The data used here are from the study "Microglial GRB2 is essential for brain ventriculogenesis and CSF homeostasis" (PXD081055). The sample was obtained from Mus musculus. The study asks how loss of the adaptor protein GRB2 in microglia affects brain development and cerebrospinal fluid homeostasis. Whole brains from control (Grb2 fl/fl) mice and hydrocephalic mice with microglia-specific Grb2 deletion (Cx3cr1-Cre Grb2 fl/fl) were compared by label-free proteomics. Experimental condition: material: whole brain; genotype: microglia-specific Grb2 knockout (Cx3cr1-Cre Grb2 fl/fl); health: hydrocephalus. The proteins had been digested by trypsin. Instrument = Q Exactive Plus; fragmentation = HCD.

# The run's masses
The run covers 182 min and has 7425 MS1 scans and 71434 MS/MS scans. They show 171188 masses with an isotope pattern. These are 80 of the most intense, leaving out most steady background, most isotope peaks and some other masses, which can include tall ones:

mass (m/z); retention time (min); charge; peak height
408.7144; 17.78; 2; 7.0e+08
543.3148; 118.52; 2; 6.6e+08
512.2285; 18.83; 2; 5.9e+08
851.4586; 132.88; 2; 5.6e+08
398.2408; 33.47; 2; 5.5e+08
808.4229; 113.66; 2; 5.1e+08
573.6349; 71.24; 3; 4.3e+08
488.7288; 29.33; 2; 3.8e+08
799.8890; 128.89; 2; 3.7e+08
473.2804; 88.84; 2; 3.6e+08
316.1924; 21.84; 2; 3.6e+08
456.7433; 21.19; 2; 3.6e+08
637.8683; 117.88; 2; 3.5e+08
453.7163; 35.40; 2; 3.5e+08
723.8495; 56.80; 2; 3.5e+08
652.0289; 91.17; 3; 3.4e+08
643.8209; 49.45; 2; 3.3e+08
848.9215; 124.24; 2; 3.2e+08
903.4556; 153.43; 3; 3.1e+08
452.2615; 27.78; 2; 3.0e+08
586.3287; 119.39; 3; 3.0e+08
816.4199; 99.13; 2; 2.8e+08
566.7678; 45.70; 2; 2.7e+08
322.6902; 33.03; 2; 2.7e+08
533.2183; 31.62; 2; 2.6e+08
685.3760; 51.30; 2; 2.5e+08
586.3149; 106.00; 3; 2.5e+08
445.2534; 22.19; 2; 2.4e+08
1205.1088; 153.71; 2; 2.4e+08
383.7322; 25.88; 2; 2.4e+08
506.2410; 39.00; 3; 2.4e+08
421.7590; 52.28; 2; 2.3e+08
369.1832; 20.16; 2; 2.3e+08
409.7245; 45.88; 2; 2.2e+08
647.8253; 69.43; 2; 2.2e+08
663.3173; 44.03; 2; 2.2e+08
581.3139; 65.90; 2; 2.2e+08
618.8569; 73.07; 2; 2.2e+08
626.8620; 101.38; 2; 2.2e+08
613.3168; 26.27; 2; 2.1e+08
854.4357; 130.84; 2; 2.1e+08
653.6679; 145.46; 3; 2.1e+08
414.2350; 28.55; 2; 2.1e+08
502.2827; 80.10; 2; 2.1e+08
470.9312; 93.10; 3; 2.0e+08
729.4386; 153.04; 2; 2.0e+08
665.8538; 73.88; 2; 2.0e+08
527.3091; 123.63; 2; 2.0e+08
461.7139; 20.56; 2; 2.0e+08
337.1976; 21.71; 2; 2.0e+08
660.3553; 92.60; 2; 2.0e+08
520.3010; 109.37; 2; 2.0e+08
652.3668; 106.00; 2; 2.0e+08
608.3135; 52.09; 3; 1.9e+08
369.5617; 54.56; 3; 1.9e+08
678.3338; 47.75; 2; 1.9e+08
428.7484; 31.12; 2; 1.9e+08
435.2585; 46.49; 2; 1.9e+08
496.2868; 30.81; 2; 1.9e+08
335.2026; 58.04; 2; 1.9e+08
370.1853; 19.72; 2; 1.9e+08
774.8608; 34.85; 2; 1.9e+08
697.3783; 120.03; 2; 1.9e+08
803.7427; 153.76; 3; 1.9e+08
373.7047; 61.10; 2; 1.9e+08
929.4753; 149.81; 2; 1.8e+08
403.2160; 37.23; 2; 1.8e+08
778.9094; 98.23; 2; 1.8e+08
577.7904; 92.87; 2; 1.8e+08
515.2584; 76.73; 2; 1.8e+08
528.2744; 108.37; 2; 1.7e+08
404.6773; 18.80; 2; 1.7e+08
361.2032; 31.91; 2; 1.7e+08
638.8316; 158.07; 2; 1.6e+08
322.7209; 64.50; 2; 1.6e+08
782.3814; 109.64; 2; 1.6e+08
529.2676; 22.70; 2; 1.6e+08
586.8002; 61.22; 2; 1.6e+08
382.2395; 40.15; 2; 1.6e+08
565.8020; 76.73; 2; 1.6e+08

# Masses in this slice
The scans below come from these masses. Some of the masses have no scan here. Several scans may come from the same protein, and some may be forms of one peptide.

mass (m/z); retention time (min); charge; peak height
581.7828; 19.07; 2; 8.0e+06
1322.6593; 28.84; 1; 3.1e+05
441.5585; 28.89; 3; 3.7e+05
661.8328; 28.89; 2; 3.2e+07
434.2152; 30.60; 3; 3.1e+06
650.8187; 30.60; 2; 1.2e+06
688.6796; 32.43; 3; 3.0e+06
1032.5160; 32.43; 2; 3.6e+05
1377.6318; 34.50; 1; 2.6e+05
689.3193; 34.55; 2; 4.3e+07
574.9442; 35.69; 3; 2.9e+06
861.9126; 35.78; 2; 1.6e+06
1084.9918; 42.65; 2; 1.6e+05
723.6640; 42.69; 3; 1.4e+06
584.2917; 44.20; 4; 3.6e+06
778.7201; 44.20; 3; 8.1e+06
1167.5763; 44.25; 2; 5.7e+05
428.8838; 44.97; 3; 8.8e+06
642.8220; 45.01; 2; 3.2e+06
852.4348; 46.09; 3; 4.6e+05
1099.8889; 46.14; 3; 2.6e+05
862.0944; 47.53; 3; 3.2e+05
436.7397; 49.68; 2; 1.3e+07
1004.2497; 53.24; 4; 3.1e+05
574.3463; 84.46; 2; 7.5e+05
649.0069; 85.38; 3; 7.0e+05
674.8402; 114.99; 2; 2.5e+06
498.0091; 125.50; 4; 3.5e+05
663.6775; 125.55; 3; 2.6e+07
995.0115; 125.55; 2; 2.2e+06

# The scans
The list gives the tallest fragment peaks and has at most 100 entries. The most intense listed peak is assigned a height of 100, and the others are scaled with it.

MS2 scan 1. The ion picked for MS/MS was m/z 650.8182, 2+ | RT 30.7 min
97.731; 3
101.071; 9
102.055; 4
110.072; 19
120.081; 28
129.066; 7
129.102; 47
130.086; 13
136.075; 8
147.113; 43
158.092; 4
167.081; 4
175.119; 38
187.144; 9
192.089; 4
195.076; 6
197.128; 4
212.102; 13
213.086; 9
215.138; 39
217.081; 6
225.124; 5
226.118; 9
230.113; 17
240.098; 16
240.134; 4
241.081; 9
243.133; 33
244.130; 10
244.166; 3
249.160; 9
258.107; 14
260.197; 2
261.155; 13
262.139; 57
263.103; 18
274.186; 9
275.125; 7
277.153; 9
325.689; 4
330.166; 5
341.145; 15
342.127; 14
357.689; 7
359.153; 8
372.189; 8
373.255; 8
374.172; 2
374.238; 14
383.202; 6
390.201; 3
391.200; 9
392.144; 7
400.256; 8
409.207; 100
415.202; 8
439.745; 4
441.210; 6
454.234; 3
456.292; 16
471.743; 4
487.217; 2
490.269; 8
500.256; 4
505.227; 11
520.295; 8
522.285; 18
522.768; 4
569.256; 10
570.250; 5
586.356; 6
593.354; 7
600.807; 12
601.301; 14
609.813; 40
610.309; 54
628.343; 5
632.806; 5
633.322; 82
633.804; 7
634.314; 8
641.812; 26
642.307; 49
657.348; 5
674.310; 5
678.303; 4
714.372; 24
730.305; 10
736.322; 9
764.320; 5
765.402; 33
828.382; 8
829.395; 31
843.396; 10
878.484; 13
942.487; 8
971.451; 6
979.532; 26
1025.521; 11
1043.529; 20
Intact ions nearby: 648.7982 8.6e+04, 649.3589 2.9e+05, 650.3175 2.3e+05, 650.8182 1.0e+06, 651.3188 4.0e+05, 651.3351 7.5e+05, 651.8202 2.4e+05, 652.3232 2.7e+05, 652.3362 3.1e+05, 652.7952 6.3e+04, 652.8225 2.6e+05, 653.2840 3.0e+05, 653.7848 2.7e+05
Candidates:
  QETLDGHM[Oxidation]VVR | high, 99%
From: a variant or close relative of Neural cell adhesion molecule 1 (Ncam1, P13595)
Matched peaks: 101.07: a(1); 102.06: imm(E); 110.07: imm(H); 158.09: y(1)-NH3; 175.12: y(1); 230.11: a(2); 240.10: b(2)-H2O; 241.08: b(2)-NH3; 258.11: b(2); 274.19: y(2); 325.69: y(6)-CH4SO(2+); 330.17: internal-TLD; 341.15: b(3)-H2O; 342.13: b(3)-NH3; 357.69: y(6)(2+); 359.15: b(3); 373.26: y(3); 383.20: y(7)-CH4SO(2+); 415.20: y(7)(2+); 439.75: y(8)-CH4SO(2+); 456.29: y(4)-CH4SO; 471.74: y(8)(2+); 505.23: b(9)-H2O(2+); 520.30: y(4); 569.26: b(5)-H2O; 593.35: y(5)-CH4SO; 641.81: precursor-H2O(2+); 642.31: precursor-NH3(2+); 657.35: y(5); 714.37: y(6); 764.32: b(7)-NH3; 765.40: y(7)-CH4SO; 829.40: y(7); 878.48: y(8)-CH4SO; 942.49: y(8); 979.53: y(9)-CH4SO; 1025.52: y(9)-H2O; 1043.53: y(9)

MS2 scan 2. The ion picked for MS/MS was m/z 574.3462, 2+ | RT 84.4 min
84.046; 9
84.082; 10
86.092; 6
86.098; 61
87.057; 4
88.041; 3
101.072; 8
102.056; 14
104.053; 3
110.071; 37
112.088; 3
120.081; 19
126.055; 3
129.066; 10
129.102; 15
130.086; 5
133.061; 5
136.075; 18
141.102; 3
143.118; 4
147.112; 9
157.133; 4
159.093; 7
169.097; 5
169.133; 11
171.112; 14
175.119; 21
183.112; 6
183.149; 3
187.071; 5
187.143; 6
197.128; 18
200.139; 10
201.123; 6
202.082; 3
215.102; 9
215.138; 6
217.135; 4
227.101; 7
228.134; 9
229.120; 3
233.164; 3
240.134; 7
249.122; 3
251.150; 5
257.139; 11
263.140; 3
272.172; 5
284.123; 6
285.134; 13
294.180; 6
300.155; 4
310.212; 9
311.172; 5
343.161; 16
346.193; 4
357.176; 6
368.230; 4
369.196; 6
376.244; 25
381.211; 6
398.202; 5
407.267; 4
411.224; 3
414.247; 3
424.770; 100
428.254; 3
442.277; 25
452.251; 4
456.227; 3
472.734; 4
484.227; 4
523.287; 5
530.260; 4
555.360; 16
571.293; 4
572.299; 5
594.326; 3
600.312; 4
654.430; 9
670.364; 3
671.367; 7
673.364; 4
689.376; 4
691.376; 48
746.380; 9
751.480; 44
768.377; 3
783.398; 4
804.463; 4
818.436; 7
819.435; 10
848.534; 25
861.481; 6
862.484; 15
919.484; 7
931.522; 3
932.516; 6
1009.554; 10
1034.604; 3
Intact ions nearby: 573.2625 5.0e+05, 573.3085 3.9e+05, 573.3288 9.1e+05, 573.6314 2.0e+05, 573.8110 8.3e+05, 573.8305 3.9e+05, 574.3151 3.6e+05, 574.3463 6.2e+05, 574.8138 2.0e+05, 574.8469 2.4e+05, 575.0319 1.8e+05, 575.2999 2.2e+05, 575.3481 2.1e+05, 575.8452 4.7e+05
Candidates:
  LGEPPVLPVAR | high, 99%
From: Protein phosphatase 1 regulatory subunit 29 (Elfn2, Q68FM6)
Matched peaks: 86.10: imm(L/I); 102.06: imm(E); 112.09: imm(R-NH3); 143.12: a(2); 171.11: b(2); 175.12: y(1); 284.12: internal-GEP; 300.16: b(3); 310.21: internal-PVL; 376.24: y(7)(2+); 407.27: internal-PPVL; 424.77: y(8)(2+); 442.28: y(4); 555.36: y(5); 654.43: y(6); 751.48: y(7); 848.53: y(8); 1034.60: y(10)
Apparently also in the isolation window: GAVDIPAAASFK/2 at m/z 573.81, with 129.07: b(2); 147.11: y(1); 228.13: b(3); 294.18: y(2); 343.16: b(4); 381.21: y(3); 452.25: y(4); 523.29: y(5); 594.33: y(6); 691.38: y(7); 804.46: y(8); 919.48: y(9)

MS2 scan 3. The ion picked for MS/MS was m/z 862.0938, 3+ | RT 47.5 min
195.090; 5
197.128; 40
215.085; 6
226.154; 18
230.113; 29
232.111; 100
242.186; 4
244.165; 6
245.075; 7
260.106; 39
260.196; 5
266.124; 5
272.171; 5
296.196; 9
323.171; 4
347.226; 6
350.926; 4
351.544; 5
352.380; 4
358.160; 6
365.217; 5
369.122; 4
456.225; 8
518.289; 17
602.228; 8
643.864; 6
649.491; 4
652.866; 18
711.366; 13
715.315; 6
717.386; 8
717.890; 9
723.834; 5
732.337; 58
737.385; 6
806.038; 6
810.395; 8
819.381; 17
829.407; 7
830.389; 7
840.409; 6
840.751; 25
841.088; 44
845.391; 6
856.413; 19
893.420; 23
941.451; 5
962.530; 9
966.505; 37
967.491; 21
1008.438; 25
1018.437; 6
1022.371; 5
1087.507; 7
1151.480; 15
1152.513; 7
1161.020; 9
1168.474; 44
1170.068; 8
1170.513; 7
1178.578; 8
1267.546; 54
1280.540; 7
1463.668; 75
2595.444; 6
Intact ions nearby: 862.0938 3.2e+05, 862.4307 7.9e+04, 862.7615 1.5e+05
Candidates:
  TQPVREPSAPKLEGQM[Oxidation]GEDGNSIK | fairly high, 90%
From: Neural cell adhesion molecule 1 (Ncam1, P13595)
Matched peaks: 230.11: b(2); 242.19: y(2)-H2O; 260.20: y(2); 347.23: y(3); 518.29: y(5); 643.86: b(12)-H2O(2+); 652.87: b(12)(2+); 711.37: b(6); 717.39: b(13)(2+); 717.89: b(13)(2+) isotope; 737.39: b(14)-NH3(2+); 819.38: y(8); 840.75: precursor-CH4SO(3+); 841.09: precursor-CH4SO(3+) isotope; 845.39: y(16)(2+); 856.41: precursor-NH3(3+); 966.51: b(9); 1151.48: y(11); 1280.54: y(12)
Apparently also in the isolation window: C[Carbamidomethyl]VPVVC[Carbamidomethyl]DSSQESEVK/2 at m/z 861.89, with 260.11: b(2); 456.23: b(4); 893.42: y(8); 1008.44: y(9); 1168.47: y(10); 1267.55: y(11); 1463.67: y(13)

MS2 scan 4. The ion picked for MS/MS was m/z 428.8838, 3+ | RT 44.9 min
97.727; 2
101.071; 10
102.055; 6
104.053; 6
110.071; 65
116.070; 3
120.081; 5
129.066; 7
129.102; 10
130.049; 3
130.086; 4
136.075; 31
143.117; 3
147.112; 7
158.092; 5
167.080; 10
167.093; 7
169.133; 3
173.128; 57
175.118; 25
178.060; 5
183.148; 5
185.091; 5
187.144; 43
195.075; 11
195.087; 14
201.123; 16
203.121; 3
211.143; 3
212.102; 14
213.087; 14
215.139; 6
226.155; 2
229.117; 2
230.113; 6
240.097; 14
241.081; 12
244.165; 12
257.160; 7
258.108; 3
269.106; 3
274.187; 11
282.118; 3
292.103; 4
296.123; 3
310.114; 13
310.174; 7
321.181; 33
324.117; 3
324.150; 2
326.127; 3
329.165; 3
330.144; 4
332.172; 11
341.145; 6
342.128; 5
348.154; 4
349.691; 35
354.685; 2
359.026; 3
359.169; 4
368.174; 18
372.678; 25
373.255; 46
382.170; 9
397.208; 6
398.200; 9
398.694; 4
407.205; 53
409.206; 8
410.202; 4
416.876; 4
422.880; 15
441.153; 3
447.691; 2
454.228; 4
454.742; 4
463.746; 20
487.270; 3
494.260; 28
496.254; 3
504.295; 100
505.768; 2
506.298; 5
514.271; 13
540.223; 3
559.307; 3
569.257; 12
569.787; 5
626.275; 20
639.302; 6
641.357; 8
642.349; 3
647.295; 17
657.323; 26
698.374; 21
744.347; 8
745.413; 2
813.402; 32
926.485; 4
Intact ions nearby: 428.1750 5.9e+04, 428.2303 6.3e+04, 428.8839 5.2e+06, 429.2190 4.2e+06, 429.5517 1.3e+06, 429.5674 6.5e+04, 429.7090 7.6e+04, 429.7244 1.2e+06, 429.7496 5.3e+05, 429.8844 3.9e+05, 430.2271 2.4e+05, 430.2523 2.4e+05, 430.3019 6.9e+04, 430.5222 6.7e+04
Relative to scan 1, this peptide measures about 15.99 Da lighter. Shared peaks include that scan's b(2), y(1), y(2) and y(3). Moved by the same mass, divided by the ion's charge: scan 1's y(4) to 504.30, y(5) to 641.36, y(6) to 698.37, y(6)(2+) to 349.69, y(7) to 813.40.
Candidates:
  QETLDGHMVVR | high, 99%
From: a variant or close relative of Neural cell adhesion molecule 1 (Ncam1, P13595)
Matched peaks: 101.07: a(1); 102.06: imm(E); 104.05: imm(M); 110.07: imm(H); 158.09: y(1)-NH3; 167.09: internal-GH-CO; 175.12: y(1); 187.14: internal-TL-CO; 195.09: internal-GH; 201.12: internal-LD-CO; 215.14: internal-TL; 229.12: internal-LD; 230.11: a(2); 240.10: b(2)-H2O; 241.08: b(2)-NH3; 257.16: y(2)-NH3; 258.11: b(2); 269.11: internal-HM; 274.19: y(2); 310.11: internal-DGH; 321.18: y(5)(2+); 326.13: internal-GHM; 341.15: b(3)-H2O; 342.13: b(3)-NH3; 349.69: y(6)(2+); 368.17: internal-HMV; 373.26: y(3); 382.17: b(7)-H2O(2+); 398.20: y(7)-H2O(2+); 398.69: y(7)-NH3(2+); 407.21: y(7)(2+); 422.88: precursor-H2O(3+); 441.15: internal-DGHM; 447.69: b(8)-H2O(2+); 454.23: b(4)-H2O; 454.74: y(8)-H2O(2+); 463.75: y(8)(2+); 487.27: y(4)-NH3; 504.30: y(4); 514.27: y(9)(2+); 569.26: b(5)-H2O; 569.79: y(10)-H2O(2+); 626.28: b(6)-H2O; 641.36: y(5); 698.37: y(6); 813.40: y(7); 926.49: y(8)

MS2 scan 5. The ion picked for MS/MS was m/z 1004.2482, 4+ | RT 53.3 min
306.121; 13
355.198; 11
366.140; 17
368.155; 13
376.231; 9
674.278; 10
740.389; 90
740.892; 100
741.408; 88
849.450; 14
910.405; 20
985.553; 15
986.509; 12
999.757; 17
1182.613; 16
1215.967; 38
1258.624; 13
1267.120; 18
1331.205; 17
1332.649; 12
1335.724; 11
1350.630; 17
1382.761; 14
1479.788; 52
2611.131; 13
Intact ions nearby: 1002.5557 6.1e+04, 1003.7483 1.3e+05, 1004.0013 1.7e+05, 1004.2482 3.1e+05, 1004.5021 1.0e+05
Candidates:
  HTEPNETTPLTEPEKGPVETKSEPPESEAKPAPTEVK with an M+3 precursor | low, 60%
  another sequence or form | low, 40%
From: a variant or close relative of Neural cell adhesion molecule 1 (Ncam1, P13595), if the peptide is right
Matched peaks: 355.20: internal-PEK; 368.16: b(3); 740.39: y(14)(2+); 740.89: y(14)(2+) isotope; 741.41: y(7); 910.41: b(8); 1331.21: y(25)(2+); 1350.63: b(12); 1479.79: y(14)

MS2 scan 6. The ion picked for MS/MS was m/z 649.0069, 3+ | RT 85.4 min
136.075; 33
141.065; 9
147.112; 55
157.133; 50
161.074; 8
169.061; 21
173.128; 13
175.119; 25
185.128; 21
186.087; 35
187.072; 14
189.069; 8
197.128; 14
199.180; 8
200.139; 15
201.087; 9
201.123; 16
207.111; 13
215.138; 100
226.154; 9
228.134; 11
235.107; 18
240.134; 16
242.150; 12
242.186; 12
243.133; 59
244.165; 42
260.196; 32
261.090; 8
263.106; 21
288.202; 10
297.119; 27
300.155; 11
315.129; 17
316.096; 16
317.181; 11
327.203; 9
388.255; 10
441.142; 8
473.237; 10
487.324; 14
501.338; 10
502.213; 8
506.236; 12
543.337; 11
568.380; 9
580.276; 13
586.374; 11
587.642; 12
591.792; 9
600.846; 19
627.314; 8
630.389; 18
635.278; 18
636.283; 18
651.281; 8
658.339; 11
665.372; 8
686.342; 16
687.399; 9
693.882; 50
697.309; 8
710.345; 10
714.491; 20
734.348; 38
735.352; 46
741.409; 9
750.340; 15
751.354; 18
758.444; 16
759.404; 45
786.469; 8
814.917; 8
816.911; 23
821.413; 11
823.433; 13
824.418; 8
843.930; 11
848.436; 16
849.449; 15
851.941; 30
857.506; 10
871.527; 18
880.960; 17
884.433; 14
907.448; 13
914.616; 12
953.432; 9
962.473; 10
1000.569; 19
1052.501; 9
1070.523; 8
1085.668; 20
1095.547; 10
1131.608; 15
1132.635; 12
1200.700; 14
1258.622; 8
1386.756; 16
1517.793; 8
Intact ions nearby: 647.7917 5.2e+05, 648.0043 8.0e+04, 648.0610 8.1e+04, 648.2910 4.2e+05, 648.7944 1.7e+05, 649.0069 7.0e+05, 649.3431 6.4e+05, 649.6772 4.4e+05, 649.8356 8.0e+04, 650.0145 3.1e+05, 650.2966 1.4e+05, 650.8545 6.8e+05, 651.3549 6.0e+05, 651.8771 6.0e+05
Candidates:
  LEGQMGEDGNSIKVNLIK | high, 99%
From: Neural cell adhesion molecule 1 (Ncam1, P13595)
Matched peaks: 147.11: y(1); 215.14: a(2); 242.19: y(2)-H2O; 243.13: b(2); 244.17: y(4)(2+); 260.20: y(2); 297.12: internal-EGQ-H2O; 300.16: b(3); 315.13: internal-EGQ; 327.20: internal-VNL; 487.32: y(4); 543.34: y(10)(2+); 600.85: y(11)(2+); 665.37: y(12)(2+); 693.88: y(13)(2+); 714.49: y(6); 759.40: y(14)(2+); 814.92: y(15)-NH3(2+); 823.43: y(15)(2+); 851.94: y(16)(2+); 1085.67: y(10); 1200.70: y(11); 1386.76: y(13); 1517.79: y(14)

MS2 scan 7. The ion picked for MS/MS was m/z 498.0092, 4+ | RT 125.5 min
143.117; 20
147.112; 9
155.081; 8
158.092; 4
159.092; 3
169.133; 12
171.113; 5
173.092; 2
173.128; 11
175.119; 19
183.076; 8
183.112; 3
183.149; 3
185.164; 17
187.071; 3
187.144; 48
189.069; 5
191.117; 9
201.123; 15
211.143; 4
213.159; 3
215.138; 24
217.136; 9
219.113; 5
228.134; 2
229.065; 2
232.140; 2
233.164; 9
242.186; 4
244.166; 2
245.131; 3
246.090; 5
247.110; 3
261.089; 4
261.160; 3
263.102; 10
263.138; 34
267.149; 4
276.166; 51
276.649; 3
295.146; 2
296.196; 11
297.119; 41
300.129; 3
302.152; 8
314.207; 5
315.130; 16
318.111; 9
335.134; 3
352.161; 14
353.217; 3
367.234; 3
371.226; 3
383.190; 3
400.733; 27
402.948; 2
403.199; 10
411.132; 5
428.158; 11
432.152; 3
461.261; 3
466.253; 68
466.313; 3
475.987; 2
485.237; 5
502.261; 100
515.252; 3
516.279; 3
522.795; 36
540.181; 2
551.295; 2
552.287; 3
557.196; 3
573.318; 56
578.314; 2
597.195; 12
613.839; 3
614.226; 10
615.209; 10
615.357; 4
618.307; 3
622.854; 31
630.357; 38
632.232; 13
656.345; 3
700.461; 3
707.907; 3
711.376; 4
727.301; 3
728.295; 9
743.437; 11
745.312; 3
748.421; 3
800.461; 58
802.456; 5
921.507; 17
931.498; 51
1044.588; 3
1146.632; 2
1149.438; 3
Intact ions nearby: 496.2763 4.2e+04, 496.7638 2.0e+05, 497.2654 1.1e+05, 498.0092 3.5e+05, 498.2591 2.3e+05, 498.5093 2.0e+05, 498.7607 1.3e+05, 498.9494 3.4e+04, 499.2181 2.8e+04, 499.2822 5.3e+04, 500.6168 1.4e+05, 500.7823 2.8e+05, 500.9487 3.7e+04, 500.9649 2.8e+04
Candidates:
  EANMEGIVTIMGLKPETR | high, 99%
From: Neural cell adhesion molecule 1 (Ncam1, P13595)
Matched peaks: 143.12: internal-GI-CO; 158.09: y(1)-NH3; 171.11: internal-GI; 173.09: a(2); 173.13: internal-VT-CO; 175.12: y(1); 183.08: b(2)-H2O; 183.11: internal-VT-H2O; 185.16: internal-IV-CO; 187.07: internal-EG; 187.14: internal-TI-CO; 189.07: internal-MG; 201.12: internal-VT; 213.16: internal-IV; 215.14: internal-TI; 217.14: internal-IM-CO; 242.19: internal-LK; 245.13: internal-IM; 246.09: internal-NM; 261.09: internal-ME; 276.17: y(2); 296.20: internal-IVT-H2O; 297.12: b(3)-H2O; 302.15: internal-IMG; 314.21: internal-IVT; 315.13: b(3); 318.11: internal-MEG; 371.23: internal-GIVT; 400.73: y(7)(2+); 403.20: internal-TIMG; 428.16: b(4)-H2O; 432.15: internal-NMEG; 466.25: y(8)(2+); 485.24: y(4)-NH3; 502.26: y(4); 522.80: y(9)(2+); 557.20: b(5)-H2O; 573.32: y(10)(2+); 613.84: y(11)-H2O(2+); 614.23: b(6)-H2O; 615.21: b(6)-NH3; 622.85: y(11)(2+); 630.36: y(5); 632.23: b(6); 707.91: y(13)(2+); 727.30: b(7)-H2O; 728.30: b(7)-NH3; 743.44: y(6); 745.31: b(7); 800.46: y(7); 931.50: y(8); 1044.59: y(9)

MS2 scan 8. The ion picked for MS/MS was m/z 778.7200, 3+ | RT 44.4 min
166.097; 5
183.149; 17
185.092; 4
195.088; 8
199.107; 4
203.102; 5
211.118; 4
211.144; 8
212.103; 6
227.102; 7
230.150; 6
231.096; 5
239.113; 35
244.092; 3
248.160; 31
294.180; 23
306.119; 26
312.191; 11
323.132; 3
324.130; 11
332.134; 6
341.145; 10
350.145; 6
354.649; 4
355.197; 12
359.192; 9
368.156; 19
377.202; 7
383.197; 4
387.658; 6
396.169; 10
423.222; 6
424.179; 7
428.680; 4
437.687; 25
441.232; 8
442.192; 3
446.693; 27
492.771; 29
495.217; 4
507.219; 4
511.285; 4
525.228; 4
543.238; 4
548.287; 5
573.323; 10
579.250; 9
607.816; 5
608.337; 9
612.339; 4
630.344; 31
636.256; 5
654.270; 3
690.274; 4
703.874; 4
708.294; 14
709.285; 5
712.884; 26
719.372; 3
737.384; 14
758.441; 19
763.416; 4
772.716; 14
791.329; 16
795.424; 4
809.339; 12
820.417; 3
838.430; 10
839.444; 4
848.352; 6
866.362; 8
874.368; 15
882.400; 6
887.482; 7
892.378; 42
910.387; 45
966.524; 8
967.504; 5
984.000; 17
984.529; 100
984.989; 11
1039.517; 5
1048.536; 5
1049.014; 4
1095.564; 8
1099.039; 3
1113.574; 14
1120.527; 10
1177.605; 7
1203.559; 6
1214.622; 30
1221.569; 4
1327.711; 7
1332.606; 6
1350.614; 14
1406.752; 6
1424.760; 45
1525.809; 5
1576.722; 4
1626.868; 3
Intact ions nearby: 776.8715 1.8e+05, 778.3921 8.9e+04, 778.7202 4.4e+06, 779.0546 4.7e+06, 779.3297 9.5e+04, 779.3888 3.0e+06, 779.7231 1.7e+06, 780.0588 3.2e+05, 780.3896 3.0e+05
Candidates:
  HTEPNETTPLTEPEKGPVETK | high, 99%
From: a variant or close relative of Neural cell adhesion molecule 1 (Ncam1, P13595)
Matched peaks: 183.15: internal-PL-CO; 185.09: internal-TT-H2O; 199.11: internal-TP; 203.10: internal-TT; 211.12: a(2); 211.14: internal-PL; 212.10: internal-PN; 227.10: internal-EP; 230.15: y(2)-H2O; 231.10: internal-TE; 239.11: b(2); 244.09: internal-NE; 248.16: y(2); 294.18: internal-TPL-H2O; 312.19: internal-TPL; 323.13: internal-EPN-H2O; 341.15: internal-EPN; 350.15: b(3)-H2O; 354.65: b(6)(2+); 355.20: internal-PEK; 359.19: y(3)-H2O; 368.16: b(3); 377.20: y(3); 396.17: b(7)-H2O(2+); 441.23: internal-PLTE; 442.19: internal-TEPN; 446.69: b(8)-H2O(2+); 492.77: y(9)(2+); 495.22: b(9)-H2O(2+); 543.24: internal-PNETT; 548.29: y(10)-H2O(2+); 573.32: y(5); 579.25: b(5); 607.82: y(11)(2+); 608.34: internal-PEKGPV; 612.34: y(6)-H2O; 630.34: y(6); 703.87: y(13)-H2O(2+); 708.29: b(6); 712.88: y(13)(2+); 758.44: y(7); 772.72: precursor-H2O(3+); 791.33: b(7)-H2O; 809.34: b(7); 887.48: y(8); 892.38: b(8)-H2O; 910.39: b(8); 966.52: y(9)-H2O; 967.50: y(9)-NH3; 984.00: y(18)(2+); 984.53: y(9); 1039.52: y(19)-H2O(2+); 1095.56: y(10)-H2O; 1099.04: y(20)(2+); 1113.57: y(10); 1120.53: b(10); 1203.56: b(11)-H2O; 1214.62: y(11); 1221.57: b(11); 1327.71: y(12); 1332.61: b(12)-H2O; 1350.61: b(12); 1406.75: y(13)-H2O; 1424.76: y(13); 1525.81: y(14); 1576.72: b(14); 1626.87: y(15)

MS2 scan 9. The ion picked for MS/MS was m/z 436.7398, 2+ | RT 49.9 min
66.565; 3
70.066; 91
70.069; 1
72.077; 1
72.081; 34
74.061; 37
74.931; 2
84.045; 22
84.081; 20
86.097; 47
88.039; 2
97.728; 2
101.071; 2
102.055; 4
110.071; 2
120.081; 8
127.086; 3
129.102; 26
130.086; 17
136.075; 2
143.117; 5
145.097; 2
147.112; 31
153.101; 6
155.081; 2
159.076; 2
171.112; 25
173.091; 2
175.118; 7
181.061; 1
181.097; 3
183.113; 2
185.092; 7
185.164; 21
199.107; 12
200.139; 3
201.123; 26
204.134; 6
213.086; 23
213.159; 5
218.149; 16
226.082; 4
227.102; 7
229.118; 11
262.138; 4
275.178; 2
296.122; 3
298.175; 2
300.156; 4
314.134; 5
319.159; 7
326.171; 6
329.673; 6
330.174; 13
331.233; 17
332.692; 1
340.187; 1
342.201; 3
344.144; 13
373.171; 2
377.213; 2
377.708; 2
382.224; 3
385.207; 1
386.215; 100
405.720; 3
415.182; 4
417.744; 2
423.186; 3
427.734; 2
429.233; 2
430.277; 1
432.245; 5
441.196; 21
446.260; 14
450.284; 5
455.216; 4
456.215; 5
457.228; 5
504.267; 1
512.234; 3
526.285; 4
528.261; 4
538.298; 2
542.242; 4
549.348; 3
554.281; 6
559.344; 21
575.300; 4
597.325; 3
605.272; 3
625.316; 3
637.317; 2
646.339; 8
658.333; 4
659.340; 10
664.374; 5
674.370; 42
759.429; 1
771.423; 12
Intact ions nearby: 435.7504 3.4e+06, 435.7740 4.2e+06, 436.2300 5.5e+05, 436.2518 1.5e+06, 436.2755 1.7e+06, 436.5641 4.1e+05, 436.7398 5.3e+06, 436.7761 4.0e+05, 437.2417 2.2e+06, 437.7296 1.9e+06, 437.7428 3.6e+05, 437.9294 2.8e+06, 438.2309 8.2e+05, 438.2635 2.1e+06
Candidates:
  TPDIDLAK | high, 99%
From: Neural cell adhesion molecule 1 (Ncam1, P13595)
Matched peaks: 70.07: imm(P); 74.06: a(1); 84.08: imm(K-NH3); 86.10: imm(L/I); 88.04: imm(D); 129.10: y(1)-H2O; 130.09: y(1)-NH3; 147.11: y(1); 171.11: a(2); 181.10: b(2)-H2O; 185.09: internal-PD-CO; 199.11: b(2); 200.14: y(2)-H2O; 201.12: y(2)-NH3; 213.09: internal-PD; 218.15: y(2); 229.12: internal-DI; 296.12: b(3)-H2O; 300.16: internal-DLA; 314.13: b(3); 326.17: internal-PDI; 331.23: y(3); 342.20: internal-IDL; 344.14: internal-DID; 377.21: y(7)-H2O(2+); 386.22: y(7)(2+); 427.73: precursor-H2O(2+); 429.23: y(4)-NH3; 441.20: internal-PDID; 446.26: y(4); 457.23: internal-DIDL; 542.24: b(5); 554.28: internal-PDIDL; 559.34: y(5); 625.32: internal-PDIDLA; 637.32: b(6)-H2O; 674.37: y(6); 771.42: y(7)

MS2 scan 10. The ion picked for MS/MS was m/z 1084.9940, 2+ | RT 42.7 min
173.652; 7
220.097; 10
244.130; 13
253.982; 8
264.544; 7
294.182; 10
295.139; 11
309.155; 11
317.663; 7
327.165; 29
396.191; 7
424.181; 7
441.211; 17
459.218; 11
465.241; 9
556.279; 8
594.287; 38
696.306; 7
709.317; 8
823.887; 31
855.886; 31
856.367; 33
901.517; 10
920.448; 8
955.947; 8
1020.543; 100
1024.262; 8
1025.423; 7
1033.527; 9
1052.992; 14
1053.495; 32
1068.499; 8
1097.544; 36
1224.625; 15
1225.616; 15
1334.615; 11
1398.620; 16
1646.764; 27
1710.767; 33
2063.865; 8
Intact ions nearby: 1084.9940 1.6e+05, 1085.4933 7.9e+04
Candidates:
  AATTNPSQGEDLKM[Oxidation]DEGNFK | high, 99%
From: Neural cell adhesion molecule 1 (Ncam1, P13595)
Matched peaks: 244.13: b(3); 294.18: y(2); 327.17: b(4)-H2O; 441.21: b(5)-H2O; 459.22: b(5); 465.24: y(4); 556.28: b(6); 594.29: y(5); 709.32: y(6); 823.89: y(15)-CH4SO(2+); 855.89: y(15)(2+); 856.37: y(7); 920.45: y(8)-CH4SO; 1033.53: y(9)-CH4SO; 1052.99: precursor-CH4SO(2+); 1053.50: precursor-CH4SO(2+) isotope; 1097.54: y(9); 1398.62: y(12); 1646.76: y(15)-CH4SO; 1710.77: y(15)

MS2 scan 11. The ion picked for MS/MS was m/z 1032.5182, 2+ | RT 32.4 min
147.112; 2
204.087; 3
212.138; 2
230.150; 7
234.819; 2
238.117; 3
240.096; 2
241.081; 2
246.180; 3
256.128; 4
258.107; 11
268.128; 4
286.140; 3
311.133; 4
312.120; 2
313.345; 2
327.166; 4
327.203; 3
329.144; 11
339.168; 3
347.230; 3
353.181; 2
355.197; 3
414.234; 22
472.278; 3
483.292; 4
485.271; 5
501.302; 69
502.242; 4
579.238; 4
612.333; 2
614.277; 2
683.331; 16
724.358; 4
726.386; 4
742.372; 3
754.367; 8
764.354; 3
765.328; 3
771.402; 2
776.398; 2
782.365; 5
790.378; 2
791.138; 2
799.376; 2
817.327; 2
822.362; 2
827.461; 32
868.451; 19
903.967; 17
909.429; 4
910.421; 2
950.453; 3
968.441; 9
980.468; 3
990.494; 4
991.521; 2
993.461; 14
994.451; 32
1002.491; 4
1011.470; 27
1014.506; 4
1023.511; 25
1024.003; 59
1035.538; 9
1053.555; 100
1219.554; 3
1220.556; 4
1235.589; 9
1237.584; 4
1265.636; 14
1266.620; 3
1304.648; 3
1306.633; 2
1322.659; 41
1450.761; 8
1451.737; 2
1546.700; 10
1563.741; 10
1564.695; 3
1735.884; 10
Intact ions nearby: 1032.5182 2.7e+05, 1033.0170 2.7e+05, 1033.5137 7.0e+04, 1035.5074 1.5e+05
Candidates:
  QEAPSTKGPDPEPTQPGTVK | high, 99%
From: Neural cell adhesion molecule 1 (Ncam1, P13595)
Matched peaks: 147.11: y(1); 212.14: internal-TK-H2O; 230.15: internal-TK; 238.12: internal-APS-H2O; 240.10: b(2)-H2O; 241.08: b(2)-NH3; 246.18: y(2); 256.13: internal-APS; 258.11: b(2); 268.13: internal-PST-H2O; 286.14: internal-PST; 311.13: b(3)-H2O; 312.12: b(3)-NH3; 327.17: internal-PTQ; 329.14: b(3); 347.23: y(3); 355.20: internal-PGTV; 414.23: internal-PSTK; 483.29: y(5)-H2O; 501.30: y(5); 612.33: y(6)-NH3; 614.28: b(6); 724.36: b(7)-H2O; 742.37: b(7); 776.40: y(15)(2+); 782.37: b(15)(2+); 827.46: y(8); 868.45: y(17)(2+); 903.97: y(18)(2+); 950.45: b(19)-H2O(2+); 993.46: b(10)-H2O; 994.45: b(10)-NH3; 1011.47: b(10); 1023.51: precursor-H2O(2+); 1024.00: precursor-NH3(2+); 1035.54: y(10)-H2O; 1053.56: y(10); 1219.55: b(12)-H2O; 1220.56: b(12)-NH3; 1237.58: b(12); 1265.64: y(12); 1304.65: y(13)-H2O; 1322.66: y(13); 1450.76: y(14); 1546.70: b(15)-NH3; 1563.74: b(15); 1735.88: y(17)

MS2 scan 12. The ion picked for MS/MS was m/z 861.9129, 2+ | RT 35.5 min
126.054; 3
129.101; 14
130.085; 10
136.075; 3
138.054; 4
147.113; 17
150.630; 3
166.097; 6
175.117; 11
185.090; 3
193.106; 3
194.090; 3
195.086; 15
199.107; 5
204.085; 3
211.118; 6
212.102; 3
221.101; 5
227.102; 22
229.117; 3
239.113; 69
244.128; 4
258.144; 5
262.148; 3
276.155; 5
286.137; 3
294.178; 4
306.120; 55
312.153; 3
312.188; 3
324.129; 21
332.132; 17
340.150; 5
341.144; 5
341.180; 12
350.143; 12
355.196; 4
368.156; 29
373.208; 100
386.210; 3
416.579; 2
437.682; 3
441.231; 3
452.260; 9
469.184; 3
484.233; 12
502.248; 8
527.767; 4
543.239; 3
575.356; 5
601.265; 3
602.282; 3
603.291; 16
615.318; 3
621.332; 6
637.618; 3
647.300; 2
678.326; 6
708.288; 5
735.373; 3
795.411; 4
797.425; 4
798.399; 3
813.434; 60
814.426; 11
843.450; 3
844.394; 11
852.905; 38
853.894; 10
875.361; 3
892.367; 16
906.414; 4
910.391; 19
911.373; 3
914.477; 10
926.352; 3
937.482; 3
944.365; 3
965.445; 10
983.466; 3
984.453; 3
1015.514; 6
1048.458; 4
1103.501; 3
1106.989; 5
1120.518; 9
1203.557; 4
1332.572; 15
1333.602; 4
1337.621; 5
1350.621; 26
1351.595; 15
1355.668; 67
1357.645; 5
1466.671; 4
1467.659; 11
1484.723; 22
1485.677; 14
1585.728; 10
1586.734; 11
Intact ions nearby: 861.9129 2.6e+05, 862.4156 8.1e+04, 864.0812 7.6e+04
Relative to scan 8, this peptide measures about 611.33 Da lighter. Shared peaks include scan 8's b(2), b(3), b(6), b(8), b(10) and b(12). Moved by the same mass: scan 8's y(7) to 147.11 (y(1) here), y(8) to 276.16 (y(2) here), y(9) to 373.21 (y(3) here), y(10) to 502.25 (y(4) here), y(11) to 603.29 (y(5) here).
Candidates:
  HTEPNETTPLTEPEK | high, 99%
From: a variant or close relative of Neural cell adhesion molecule 1 (Ncam1, P13595)
Matched peaks: 129.10: y(1)-H2O; 130.09: y(1)-NH3; 147.11: y(1); 199.11: internal-TP; 211.12: a(2); 212.10: internal-PN; 221.10: b(2)-H2O; 227.10: internal-EP; 239.11: b(2); 258.14: y(2)-H2O; 276.16: y(2); 341.14: internal-EPN; 350.14: b(3)-H2O; 355.20: y(3)-H2O; 368.16: b(3); 373.21: y(3); 441.23: internal-PLTE; 484.23: y(4)-H2O; 502.25: y(4); 543.24: internal-PNETT; 602.28: b(11)-H2O(2+); 603.29: y(5); 678.33: y(12)(2+); 708.29: b(6); 795.41: y(7)-H2O; 813.43: y(7); 852.91: precursor-H2O(2+); 892.37: b(8)-H2O; 910.39: b(8); 914.48: y(8); 1015.51: y(9); 1103.50: b(10)-NH3; 1120.52: b(10); 1203.56: b(11)-H2O; 1333.60: b(12)-NH3; 1350.62: b(12); 1355.67: y(12); 1467.66: y(13)-NH3; 1484.72: y(13); 1585.73: y(14); 1586.73: y(14) isotope

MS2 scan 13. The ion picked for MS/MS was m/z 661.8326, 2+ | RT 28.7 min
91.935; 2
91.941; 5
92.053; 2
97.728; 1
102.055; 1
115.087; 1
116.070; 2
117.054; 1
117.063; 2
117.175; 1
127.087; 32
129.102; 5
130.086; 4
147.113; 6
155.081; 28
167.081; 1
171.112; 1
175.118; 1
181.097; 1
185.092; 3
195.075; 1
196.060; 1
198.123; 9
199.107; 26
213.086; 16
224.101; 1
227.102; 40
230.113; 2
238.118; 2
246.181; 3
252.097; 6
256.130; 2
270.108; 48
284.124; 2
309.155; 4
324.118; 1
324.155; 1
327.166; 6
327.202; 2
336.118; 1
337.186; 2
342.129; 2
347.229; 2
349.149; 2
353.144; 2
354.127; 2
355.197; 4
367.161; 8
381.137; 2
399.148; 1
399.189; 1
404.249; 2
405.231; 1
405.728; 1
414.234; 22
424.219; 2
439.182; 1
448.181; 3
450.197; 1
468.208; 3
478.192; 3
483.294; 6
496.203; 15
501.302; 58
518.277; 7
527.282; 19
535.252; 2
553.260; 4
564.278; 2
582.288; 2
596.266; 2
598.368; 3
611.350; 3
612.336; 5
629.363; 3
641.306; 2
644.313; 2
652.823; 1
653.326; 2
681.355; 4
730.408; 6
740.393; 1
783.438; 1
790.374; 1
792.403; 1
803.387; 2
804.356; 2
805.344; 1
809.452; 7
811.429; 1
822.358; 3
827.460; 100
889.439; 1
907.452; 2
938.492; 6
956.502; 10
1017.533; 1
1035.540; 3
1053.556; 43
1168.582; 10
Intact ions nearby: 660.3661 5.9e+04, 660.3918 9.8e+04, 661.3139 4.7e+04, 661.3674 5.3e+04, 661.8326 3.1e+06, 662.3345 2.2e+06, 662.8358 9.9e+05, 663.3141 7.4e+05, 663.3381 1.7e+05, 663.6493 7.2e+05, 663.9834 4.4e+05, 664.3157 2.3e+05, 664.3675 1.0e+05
Compared with scan 11, the neutral mass is about 741.37 Da lighter. Shared peaks include that scan's y(1), y(2), y(3), y(5), y(8) and y(10). Moved by the same mass: scan 11's b(12) to 496.20 (b(5) here), b(15) to 822.36 (b(8) here).
Candidates:
  GPDPEPTQPGTVK | high, 99%
From: Neural cell adhesion molecule 1 (Ncam1, P13595)
Matched peaks: 102.06: imm(E); 127.09: a(2); 129.10: y(1)-H2O; 130.09: y(1)-NH3; 147.11: y(1); 155.08: b(2); 171.11: internal-PT-CO; 181.10: internal-PT-H2O; 185.09: internal-PD-CO; 199.11: internal-PT; 213.09: internal-PD; 227.10: internal-PE; 230.11: internal-TQ; 238.12: internal-PGT-H2O; 246.18: y(2); 252.10: b(3)-H2O; 256.13: internal-PGT; 270.11: b(3); 309.16: internal-PTQ-H2O; 324.12: internal-DPE-H2O; 324.16: internal-PEP; 327.17: internal-PTQ; 342.13: internal-DPE; 347.23: y(3); 349.15: b(4)-H2O; 355.20: internal-PGTV; 367.16: b(4); 404.25: y(4); 405.23: y(8)-H2O(2+); 414.23: y(8)(2+); 424.22: internal-PTQP; 439.18: internal-PDPE; 468.21: a(5); 478.19: b(5)-H2O; 483.29: y(5)-H2O; 496.20: b(5); 501.30: y(5); 518.28: y(10)-H2O(2+); 527.28: y(10)(2+); 553.26: internal-PEPTQ; 582.29: internal-PTQPGT; 611.35: y(6)-H2O; 612.34: y(6)-NH3; 629.36: y(6); 652.82: precursor-H2O(2+); 653.33: precursor-H2O(2+) isotope; 730.41: y(7); 804.36: b(8)-H2O; 809.45: y(8)-H2O; 822.36: b(8); 827.46: y(8); 938.49: y(9)-H2O; 956.50: y(9); 1035.54: y(10)-H2O; 1053.56: y(10); 1168.58: y(11)

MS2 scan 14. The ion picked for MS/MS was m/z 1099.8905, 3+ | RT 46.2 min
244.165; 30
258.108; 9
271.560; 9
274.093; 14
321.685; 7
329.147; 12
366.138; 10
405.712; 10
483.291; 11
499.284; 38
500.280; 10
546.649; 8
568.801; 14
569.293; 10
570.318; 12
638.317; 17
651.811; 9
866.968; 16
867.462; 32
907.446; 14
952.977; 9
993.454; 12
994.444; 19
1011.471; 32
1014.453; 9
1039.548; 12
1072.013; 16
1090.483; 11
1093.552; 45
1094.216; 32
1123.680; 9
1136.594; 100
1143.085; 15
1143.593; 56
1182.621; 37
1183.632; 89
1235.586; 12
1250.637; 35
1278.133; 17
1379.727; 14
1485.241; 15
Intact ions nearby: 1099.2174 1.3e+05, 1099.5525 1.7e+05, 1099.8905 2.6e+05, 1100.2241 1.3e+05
Candidates:
  QEAPSTKGPDPEPTQPGTVKNPPEAATAPASPK with an M+2 precursor | medium, 70%
  QEAPSTKGPDPEPTQPGTVKN[Deamidated]PPEAATAPASPK with an M+1 precursor | very low, 10%
  QEAPSTKGPDPEPTQ[Deamidated]PGTVKNPPEAATAPASPK with an M+1 precursor | very low, 5%
Deamidation and a 13C precursor both add about 1 Da.
From: Neural cell adhesion molecule 1 (Ncam1, P13595)
Matched peaks (first sequence): 244.17: y(2); 258.11: b(2); 329.15: b(3); 483.29: internal-PGTVK; 499.28: y(5); 568.80: y(12)(2+); 570.32: y(6); 866.97: y(18)(2+); 993.45: b(10)-H2O; 994.44: b(10)-NH3; 1011.47: b(10); 1039.55: y(11); 1072.01: b(21)-NH3(2+); 1093.55: precursor-NH3(3+); 1136.59: y(12); 1143.09: y(23)(2+); 1143.59: y(23)(2+) isotope; 1250.64: y(13)

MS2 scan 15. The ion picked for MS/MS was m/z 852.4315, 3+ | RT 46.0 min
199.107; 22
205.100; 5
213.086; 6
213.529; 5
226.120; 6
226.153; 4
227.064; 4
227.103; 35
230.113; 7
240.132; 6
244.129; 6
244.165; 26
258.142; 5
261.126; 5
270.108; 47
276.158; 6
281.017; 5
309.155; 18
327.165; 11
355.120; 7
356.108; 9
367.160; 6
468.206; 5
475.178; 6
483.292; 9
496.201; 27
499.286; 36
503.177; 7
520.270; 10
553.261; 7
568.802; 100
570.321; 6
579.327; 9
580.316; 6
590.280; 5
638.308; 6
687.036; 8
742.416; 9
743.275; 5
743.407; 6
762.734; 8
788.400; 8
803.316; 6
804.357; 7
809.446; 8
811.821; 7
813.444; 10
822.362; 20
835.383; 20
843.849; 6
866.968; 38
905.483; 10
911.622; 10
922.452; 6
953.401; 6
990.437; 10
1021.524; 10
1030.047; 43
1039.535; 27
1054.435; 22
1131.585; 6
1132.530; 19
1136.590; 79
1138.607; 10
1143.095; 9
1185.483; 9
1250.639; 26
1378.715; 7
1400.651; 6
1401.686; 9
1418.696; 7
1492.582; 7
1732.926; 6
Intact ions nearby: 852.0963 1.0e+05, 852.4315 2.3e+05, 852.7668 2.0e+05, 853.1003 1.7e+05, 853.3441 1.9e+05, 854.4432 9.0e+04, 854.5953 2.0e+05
Candidates:
  GPDPEPTQPGTVKNPPEAATAPASPK with an M+1 precursor | high, 99%
From: Neural cell adhesion molecule 1 (Ncam1, P13595)
Matched peaks: 199.11: internal-PT; 213.09: internal-PD; 226.12: internal-QP; 226.15: y(2)-H2O; 227.10: internal-PE; 230.11: internal-TQ; 240.13: internal-APA; 244.13: internal-AAT; 244.17: y(2); 258.14: internal-GTV; 270.11: b(3); 309.16: internal-NPP; 327.17: internal-PTQ; 367.16: b(4); 468.21: a(5); 483.29: internal-PGTVK; 496.20: b(5); 499.29: y(5); 520.27: y(11)(2+); 553.26: internal-PEPTQ; 568.80: y(12)(2+); 570.32: y(6); 742.42: y(8); 804.36: b(8)-H2O; 809.45: y(17)-H2O(2+); 813.44: y(9); 822.36: b(8); 866.97: y(18)(2+); 1021.52: y(11)-H2O; 1030.05: y(21)(2+); 1039.54: y(11); 1136.59: y(12); 1143.10: y(23)(2+); 1250.64: y(13); 1378.72: y(14); 1401.69: b(14)-NH3; 1418.70: b(14); 1732.93: y(18)

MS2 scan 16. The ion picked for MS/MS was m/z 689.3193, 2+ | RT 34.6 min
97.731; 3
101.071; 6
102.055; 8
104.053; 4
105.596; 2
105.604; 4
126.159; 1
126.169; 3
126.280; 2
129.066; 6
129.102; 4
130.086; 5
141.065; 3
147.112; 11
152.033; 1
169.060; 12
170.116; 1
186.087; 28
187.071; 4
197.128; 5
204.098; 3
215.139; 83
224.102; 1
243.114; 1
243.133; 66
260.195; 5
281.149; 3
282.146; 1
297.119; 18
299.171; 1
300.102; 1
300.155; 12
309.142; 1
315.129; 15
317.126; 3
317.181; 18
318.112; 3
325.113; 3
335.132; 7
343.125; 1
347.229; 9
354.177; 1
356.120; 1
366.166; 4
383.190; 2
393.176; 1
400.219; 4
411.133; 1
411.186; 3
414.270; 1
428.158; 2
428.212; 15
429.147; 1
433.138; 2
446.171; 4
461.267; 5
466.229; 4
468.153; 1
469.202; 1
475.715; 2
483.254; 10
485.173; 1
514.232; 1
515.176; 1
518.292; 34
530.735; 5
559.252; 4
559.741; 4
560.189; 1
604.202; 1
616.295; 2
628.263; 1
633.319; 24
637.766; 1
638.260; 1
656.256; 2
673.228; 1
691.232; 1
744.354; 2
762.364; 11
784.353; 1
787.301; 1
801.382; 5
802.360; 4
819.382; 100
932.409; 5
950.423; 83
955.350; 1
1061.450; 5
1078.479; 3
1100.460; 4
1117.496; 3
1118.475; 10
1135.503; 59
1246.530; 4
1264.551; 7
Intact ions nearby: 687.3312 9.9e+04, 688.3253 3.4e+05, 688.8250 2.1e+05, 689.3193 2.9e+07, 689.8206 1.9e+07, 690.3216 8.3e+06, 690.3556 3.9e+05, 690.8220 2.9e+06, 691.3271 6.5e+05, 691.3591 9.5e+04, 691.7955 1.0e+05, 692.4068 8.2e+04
Against scan 6, the neutral mass is about 567.37 Da lighter. Shared peaks include that scan's b(2), b(3), y(1) and y(2). Shifted by that mass, divided by the ion's charge: scan 6's y(10) to 518.29 (y(5) here), y(11) to 633.32 (y(6) here), y(13) to 819.38 (y(8) here), y(14) to 950.42 (y(9) here), y(14)(2+) to 475.72 (y(9)(2+) here).
Candidates:
  LEGQMGEDGNSIK | high, 99%
From: Neural cell adhesion molecule 1 (Ncam1, P13595)
Matched peaks: 101.07: imm(Q); 102.06: imm(E); 104.05: imm(M); 129.10: y(1)-H2O; 130.09: y(1)-NH3; 147.11: y(1); 169.06: internal-EG-H2O; 186.09: internal-GQ; 187.07: internal-EG; 215.14: a(2); 243.13: b(2); 260.20: y(2); 282.15: b(3)-H2O; 297.12: internal-EGQ-H2O; 300.10: internal-MGE-H2O; 300.16: b(3); 315.13: internal-EGQ; 317.13: internal-GQM; 318.11: internal-MGE; 347.23: y(3); 400.22: a(4); 411.19: b(4)-NH3; 428.21: b(4); 433.14: internal-MGED; 446.17: internal-EGQM; 461.27: y(4); 475.72: y(9)(2+); 518.29: y(5); 530.74: y(10)-H2O(2+); 559.25: b(5); 559.74: y(11)-NH3(2+); 616.30: y(6)-NH3; 633.32: y(6); 744.35: y(7)-H2O; 762.36: y(7); 802.36: y(8)-NH3; 819.38: y(8); 932.41: y(9)-H2O; 950.42: y(9); 1061.45: y(10)-NH3; 1078.48: y(10); 1117.50: y(11)-H2O; 1118.48: y(11)-NH3; 1135.50: y(11); 1246.53: y(12)-H2O; 1264.55: y(12)

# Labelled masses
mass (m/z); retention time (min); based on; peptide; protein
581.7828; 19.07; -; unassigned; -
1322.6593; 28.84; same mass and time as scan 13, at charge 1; GPDPEPTQPGTVK; Ncam1
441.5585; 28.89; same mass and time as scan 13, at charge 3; GPDPEPTQPGTVK; Ncam1
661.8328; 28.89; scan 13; GPDPEPTQPGTVK; Ncam1
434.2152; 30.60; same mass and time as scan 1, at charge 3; QETLDGHM[Oxidation]VVR; a variant or close relative of Ncam1
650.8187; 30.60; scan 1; QETLDGHM[Oxidation]VVR; a variant or close relative of Ncam1
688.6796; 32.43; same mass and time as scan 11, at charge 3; QEAPSTKGPDPEPTQPGTVK; Ncam1
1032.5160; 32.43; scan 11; QEAPSTKGPDPEPTQPGTVK; Ncam1
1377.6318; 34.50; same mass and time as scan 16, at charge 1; LEGQMGEDGNSIK; Ncam1
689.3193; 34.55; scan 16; LEGQMGEDGNSIK; Ncam1
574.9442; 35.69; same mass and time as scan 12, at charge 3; HTEPNETTPLTEPEK; a variant or close relative of Ncam1
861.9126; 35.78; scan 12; HTEPNETTPLTEPEK; a variant or close relative of Ncam1
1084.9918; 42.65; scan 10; AATTNPSQGEDLKM[Oxidation]DEGNFK; Ncam1
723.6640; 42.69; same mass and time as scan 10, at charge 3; AATTNPSQGEDLKM[Oxidation]DEGNFK; Ncam1
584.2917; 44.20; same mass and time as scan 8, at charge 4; HTEPNETTPLTEPEKGPVETK; a variant or close relative of Ncam1
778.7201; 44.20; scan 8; HTEPNETTPLTEPEKGPVETK; a variant or close relative of Ncam1
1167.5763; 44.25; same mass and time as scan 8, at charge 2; HTEPNETTPLTEPEKGPVETK; a variant or close relative of Ncam1
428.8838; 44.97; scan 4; QETLDGHMVVR; a variant or close relative of Ncam1
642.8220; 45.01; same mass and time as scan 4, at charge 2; QETLDGHMVVR; a variant or close relative of Ncam1
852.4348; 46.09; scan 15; GPDPEPTQPGTVKNPPEAATAPASPK with an M+1 precursor; Ncam1
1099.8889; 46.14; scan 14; QEAPSTKGPDPEPTQPGTVKNPPEAATAPASPK with an M+2 precursor (uncertain); Ncam1
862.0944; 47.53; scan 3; TQPVREPSAPKLEGQM[Oxidation]GEDGNSIK; Ncam1
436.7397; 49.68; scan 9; TPDIDLAK; Ncam1
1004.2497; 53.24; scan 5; HTEPNETTPLTEPEKGPVETKSEPPESEAKPAPTEVK with an M+3 precursor (uncertain); a variant or close relative of Ncam1, if the peptide is right
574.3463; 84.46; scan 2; LGEPPVLPVAR; Elfn2
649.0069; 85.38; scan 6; LEGQMGEDGNSIKVNLIK; Ncam1
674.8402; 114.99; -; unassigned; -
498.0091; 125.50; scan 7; EANMEGIVTIMGLKPETR; Ncam1
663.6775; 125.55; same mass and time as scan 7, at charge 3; EANMEGIVTIMGLKPETR; Ncam1
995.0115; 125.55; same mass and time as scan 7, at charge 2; EANMEGIVTIMGLKPETR; Ncam1

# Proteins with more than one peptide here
- Scans 1, 3, 4, 6, 7, 8, 9, 10, 11, 12, 13, 14, 15 and 16: 13 peptides of Neural cell adhesion molecule 1 (Ncam1, P13595) or of its close relatives. Scan 5 may belong here too.